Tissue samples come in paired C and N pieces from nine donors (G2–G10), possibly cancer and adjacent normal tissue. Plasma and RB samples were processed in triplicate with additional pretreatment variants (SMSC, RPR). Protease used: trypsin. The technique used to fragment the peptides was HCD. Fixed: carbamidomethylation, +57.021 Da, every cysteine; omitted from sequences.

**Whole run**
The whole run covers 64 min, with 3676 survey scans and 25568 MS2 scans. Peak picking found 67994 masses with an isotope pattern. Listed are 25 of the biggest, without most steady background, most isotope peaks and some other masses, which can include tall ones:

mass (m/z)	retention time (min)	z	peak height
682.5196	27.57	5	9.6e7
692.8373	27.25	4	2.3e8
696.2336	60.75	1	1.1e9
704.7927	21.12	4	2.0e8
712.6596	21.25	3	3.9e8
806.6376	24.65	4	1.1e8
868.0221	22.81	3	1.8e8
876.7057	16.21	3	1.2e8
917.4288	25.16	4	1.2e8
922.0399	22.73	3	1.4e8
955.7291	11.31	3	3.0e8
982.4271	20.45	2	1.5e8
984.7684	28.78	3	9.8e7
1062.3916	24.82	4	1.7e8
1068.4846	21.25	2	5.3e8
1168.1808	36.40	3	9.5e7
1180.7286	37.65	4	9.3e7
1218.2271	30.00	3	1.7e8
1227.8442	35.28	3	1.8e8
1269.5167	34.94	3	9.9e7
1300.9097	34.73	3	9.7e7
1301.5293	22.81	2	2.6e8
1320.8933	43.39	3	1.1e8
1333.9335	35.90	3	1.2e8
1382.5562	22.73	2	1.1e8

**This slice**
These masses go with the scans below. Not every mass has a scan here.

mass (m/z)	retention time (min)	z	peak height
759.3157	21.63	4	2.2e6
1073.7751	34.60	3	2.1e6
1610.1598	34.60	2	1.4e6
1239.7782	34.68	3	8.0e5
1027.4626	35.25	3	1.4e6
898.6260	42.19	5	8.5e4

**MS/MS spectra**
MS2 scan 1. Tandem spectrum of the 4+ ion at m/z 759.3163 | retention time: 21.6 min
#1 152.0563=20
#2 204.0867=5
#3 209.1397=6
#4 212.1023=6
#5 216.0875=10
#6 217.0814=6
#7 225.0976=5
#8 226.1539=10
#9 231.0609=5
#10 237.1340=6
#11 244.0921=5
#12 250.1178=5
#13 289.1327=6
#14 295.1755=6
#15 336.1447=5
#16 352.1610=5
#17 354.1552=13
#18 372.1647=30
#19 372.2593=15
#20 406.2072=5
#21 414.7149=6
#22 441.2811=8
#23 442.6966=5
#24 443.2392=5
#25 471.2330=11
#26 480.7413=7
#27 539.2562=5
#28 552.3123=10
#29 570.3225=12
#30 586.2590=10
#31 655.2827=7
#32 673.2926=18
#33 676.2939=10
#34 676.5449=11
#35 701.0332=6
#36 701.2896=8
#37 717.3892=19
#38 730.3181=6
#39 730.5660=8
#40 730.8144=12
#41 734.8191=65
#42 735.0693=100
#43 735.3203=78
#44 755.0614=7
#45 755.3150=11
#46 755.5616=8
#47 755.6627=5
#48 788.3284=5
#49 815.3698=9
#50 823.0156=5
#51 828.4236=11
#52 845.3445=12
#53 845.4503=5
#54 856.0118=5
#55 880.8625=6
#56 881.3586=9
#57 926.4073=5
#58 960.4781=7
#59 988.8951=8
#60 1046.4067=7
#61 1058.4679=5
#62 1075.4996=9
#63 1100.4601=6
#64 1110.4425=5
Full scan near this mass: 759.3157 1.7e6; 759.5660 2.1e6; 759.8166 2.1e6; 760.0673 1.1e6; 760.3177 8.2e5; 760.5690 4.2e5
Fragment matches: 372.26: y3+, 539.26: y4+, 815.37: y6+, 372.16: b3+, 471.23: b4+, 586.26: b5+, 673.29: b6+, 442.70: b8++, 1100.46: b10+, 845.34: b15++, 880.86: b16++, 988.90: b18++, 1046.41: b19++, 1110.44: b20++, 441.28: y4-H3PO4+, 570.32: y5-H3PO4+, 717.39: y6-H3PO4+, 845.45: y7-H3PO4+, 926.41: y7-NH3+, 960.48: y8-H3PO4+, 480.74: y8-H3PO4++, 1075.50: y9-H3PO4+, 354.16: b3-H2O+, 655.28: b6-H2O+, 443.24: a4+, 734.82: p-H3PO4++++, 755.06: p-NH3++++, 209.14: internal HV-CO, 212.10: internal PN, 217.08: internal SE, 225.10: internal SH, 226.15: internal PK, 231.06: internal DD, 237.13: internal HV, 244.09: internal DQ, 289.13: internal CK, 352.16: internal HVD, 735.07: p-H3PO4++++ M+1, 735.32: p-H3PO4++++ M+2, 755.32: p-NH3++++ M+1, 755.56: p-NH3++++ M+2, 881.36: b16++ M+1
Candidates: {"FSHVDSPNSECKGEDATDDQFES[Phospho]PKK": 0.98}

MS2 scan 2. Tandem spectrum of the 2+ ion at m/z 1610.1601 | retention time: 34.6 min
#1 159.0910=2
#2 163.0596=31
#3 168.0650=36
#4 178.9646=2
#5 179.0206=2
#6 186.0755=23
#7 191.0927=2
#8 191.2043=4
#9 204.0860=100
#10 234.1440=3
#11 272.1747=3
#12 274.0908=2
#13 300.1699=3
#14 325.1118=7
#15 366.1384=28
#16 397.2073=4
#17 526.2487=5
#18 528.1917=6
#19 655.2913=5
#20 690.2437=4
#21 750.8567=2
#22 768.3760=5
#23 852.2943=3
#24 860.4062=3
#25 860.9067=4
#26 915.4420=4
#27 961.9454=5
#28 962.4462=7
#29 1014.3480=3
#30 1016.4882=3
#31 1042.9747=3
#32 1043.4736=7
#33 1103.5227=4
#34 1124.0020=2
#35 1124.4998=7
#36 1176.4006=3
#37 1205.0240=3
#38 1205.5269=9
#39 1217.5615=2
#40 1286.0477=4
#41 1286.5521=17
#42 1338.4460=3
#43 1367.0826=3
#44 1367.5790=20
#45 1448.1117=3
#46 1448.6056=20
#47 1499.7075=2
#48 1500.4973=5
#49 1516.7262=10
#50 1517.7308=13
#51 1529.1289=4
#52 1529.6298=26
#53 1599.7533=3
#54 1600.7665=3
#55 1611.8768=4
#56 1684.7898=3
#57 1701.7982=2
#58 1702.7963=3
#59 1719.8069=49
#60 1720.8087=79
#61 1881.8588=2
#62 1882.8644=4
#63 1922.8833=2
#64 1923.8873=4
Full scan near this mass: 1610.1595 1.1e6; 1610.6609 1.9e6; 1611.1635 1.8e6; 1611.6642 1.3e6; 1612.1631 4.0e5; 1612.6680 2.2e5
Fragment matches: 234.14: y2+, 397.21: y3+, 526.25: y4+, 655.29: y5+, 768.38: y6+, 915.44: y7+, 1016.49: y8+, 1103.52: y9+, 1217.56: y10+, 300.17: b2+, 272.17: a2+, 168.07: ox HexNAc-2H2O, 186.08: ox HexNAc-H2O, 204.09: ox HexNAc, 366.14: ox HexHexNAc, 528.19: ox Hex2HexNAc, 860.41: Y1++, 961.95: Y2++, 1042.97: Y3++, 1124.00: Y4++, 1205.02: Y5++, 1516.73: Y0+, 1719.81: Y1+, 1922.88: Y2+, 159.09: imm(W), 860.91: Y1++ M+1, 962.45: Y2++ M+1, 1517.73: Y0+ M+1, 1720.81: Y1+ M+1, 1923.89: Y2+ M+1
Candidates: {"LWNSTFLEEYSK carrying about 1703 Da of N-glycan of unsettled composition": 0.90}

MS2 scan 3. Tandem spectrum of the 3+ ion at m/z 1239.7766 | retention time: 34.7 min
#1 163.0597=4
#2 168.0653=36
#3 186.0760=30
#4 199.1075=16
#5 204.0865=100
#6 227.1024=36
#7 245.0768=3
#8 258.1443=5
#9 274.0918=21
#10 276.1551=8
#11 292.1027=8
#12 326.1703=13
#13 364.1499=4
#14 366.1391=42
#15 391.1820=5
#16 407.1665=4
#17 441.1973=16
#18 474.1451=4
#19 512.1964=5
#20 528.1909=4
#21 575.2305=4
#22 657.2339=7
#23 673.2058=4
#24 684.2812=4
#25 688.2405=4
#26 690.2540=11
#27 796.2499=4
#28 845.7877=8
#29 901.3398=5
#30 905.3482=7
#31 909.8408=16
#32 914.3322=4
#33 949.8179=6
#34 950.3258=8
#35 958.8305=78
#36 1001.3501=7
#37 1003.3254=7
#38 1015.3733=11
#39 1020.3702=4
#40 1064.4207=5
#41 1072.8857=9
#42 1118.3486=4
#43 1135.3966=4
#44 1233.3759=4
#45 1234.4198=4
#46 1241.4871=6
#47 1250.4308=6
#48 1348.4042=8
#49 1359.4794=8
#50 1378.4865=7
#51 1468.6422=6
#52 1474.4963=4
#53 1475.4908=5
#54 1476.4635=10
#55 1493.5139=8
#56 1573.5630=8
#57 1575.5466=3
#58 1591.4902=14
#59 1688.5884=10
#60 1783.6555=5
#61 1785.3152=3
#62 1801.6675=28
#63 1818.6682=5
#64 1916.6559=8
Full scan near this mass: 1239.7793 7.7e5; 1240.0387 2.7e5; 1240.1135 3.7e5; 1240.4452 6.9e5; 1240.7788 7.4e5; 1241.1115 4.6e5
Fragment matches: 276.16: y2+, 391.18: y3+, 673.21: y5+, 1003.33: y8+, 1118.35: y9+, 1233.38: y10+, 1348.40: y11+, 1476.46: y13+, 1591.49: y14+, 796.25: y14++, 845.79: y15++, 1916.66: y17+, 958.83: y17++, 1015.37: y18++, 1072.89: y19++, 364.15: b3+, 1001.35: b8+, 1474.50: b13+, 1573.56: b14+, 1688.59: b15+, 1801.67: b16+, 258.14: y2-H2O+, 575.23: y5-H3PO4+, 690.25: y6-H3PO4+, 905.35: y8-H3PO4+, 1020.37: y9-H3PO4+, 1135.40: y10-H3PO4+, 1250.43: y11-H3PO4+, 1378.49: y13-H3PO4+, 1493.51: y14-H3PO4+, 1818.67: y17-H3PO4+, 909.84: y17-H3PO4++, 949.82: y17-H2O++, 950.33: y17-NH3++, 1783.66: b16-H2O+, 199.11: internal PE-CO, 227.10: internal PE, 245.08: internal DE, 326.17: internal DLP, 441.20: internal PEVD, 1475.49: b13+ M+1
Candidates: {"FSEMM[Oxidation]NNMGGDEDVDLPEVDGADDDSQDS[Phospho]DDEK": 0.35, "FSEM[Oxidation]MNNMGGDEDVDLPEVDGADDDSQDS[Phospho]DDEK": 0.30, "FSEMMNNM[Oxidation]GGDEDVDLPEVDGADDDSQDS[Phospho]DDEK": 0.30}
Localization is not certain.

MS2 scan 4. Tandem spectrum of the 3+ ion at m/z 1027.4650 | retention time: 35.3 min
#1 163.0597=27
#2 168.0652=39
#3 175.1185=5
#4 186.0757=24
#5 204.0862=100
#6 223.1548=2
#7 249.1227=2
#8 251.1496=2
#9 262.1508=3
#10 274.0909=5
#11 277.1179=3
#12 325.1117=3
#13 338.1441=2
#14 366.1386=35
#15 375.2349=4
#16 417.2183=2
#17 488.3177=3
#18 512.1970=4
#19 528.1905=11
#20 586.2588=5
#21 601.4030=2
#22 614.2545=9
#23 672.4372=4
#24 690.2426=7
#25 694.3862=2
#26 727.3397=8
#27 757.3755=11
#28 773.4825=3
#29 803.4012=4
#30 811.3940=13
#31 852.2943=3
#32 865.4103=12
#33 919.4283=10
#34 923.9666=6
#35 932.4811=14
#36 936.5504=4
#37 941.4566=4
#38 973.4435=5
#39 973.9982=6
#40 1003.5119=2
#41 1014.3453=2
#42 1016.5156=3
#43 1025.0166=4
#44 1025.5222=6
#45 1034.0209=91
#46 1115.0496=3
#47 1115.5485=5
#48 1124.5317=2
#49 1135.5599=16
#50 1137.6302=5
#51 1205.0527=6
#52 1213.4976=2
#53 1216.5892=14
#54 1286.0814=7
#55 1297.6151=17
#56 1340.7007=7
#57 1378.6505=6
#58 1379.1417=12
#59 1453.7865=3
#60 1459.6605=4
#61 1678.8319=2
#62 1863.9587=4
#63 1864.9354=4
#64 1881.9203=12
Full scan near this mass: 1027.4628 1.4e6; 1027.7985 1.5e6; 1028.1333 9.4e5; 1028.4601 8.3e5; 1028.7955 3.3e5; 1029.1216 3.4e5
Fragment matches: 175.12: y1+, 262.15: y2+, 375.23: y3+, 488.32: y4+, 601.40: y5+, 672.44: y6+, 773.48: y7+, 936.55: y8+, 1137.63: y10+, 694.39: y12++, 277.12: b2+, 614.25: b5+, 727.34: b6+, 249.12: a2+, 586.26: a5+, 168.07: ox HexNAc-2H2O, 186.08: ox HexNAc-H2O, 204.09: ox HexNAc, 366.14: ox HexHexNAc, 528.19: ox Hex2HexNAc, 757.38: Y2+++, 811.39: Y3+++, 865.41: Y4+++, 919.43: Y5+++, 932.48: Y0++, 1034.02: Y1++, 1135.56: Y2++, 1216.59: Y3++, 1297.62: Y4++, 1378.65: Y5++, 1863.96: Y0+, 223.15: internal HI-CO, 251.15: internal HI, 338.14: internal AEH, 1379.14: Y5++ M+1
Candidates: {"FEAEHISNYTALLLSR, glycosylated (about 1216 Da of glycan, composition uncertain)": 0.90}

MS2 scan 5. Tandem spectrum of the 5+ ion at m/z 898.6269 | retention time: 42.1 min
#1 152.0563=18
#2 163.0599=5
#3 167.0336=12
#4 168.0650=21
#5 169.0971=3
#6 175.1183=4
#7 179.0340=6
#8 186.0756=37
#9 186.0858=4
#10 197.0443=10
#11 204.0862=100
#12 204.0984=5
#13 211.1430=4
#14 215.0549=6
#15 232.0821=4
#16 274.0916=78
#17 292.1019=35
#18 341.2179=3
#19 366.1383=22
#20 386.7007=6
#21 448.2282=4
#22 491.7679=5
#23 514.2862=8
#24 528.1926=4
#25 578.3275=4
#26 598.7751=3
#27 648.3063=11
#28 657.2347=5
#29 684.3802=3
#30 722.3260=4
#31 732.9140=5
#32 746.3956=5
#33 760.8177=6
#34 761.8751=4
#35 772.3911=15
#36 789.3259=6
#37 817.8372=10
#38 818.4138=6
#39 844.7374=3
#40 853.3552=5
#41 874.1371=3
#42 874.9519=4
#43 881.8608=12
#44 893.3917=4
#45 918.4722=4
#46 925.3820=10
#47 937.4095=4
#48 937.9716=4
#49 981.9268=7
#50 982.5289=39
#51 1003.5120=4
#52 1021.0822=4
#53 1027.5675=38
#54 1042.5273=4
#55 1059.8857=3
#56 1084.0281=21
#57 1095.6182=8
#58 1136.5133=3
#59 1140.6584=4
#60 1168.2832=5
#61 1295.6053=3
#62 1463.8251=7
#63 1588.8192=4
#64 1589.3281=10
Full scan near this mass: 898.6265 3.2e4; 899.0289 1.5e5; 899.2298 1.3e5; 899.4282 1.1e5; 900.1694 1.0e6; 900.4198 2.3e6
Fragment matches: none
Candidates: unidentified

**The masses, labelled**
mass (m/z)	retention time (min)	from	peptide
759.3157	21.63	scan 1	FSHVDSPNSECKGEDATDDQFES[Phospho]PKK
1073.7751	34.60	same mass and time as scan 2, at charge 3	LWNSTFLEEYSK plus an N-glycan near 1703 Da; its composition is open
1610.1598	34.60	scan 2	LWNSTFLEEYSK plus an N-glycan near 1703 Da; its composition is open
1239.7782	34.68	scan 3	FSEMM[Oxidation]NNMGGDEDVDLPEVDGADDDSQDS[Phospho]DDEK (site uncertain)
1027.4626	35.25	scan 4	FEAEHISNYTALLLSR plus an N-glycan near 1216 Da; its composition is open
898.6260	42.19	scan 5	no label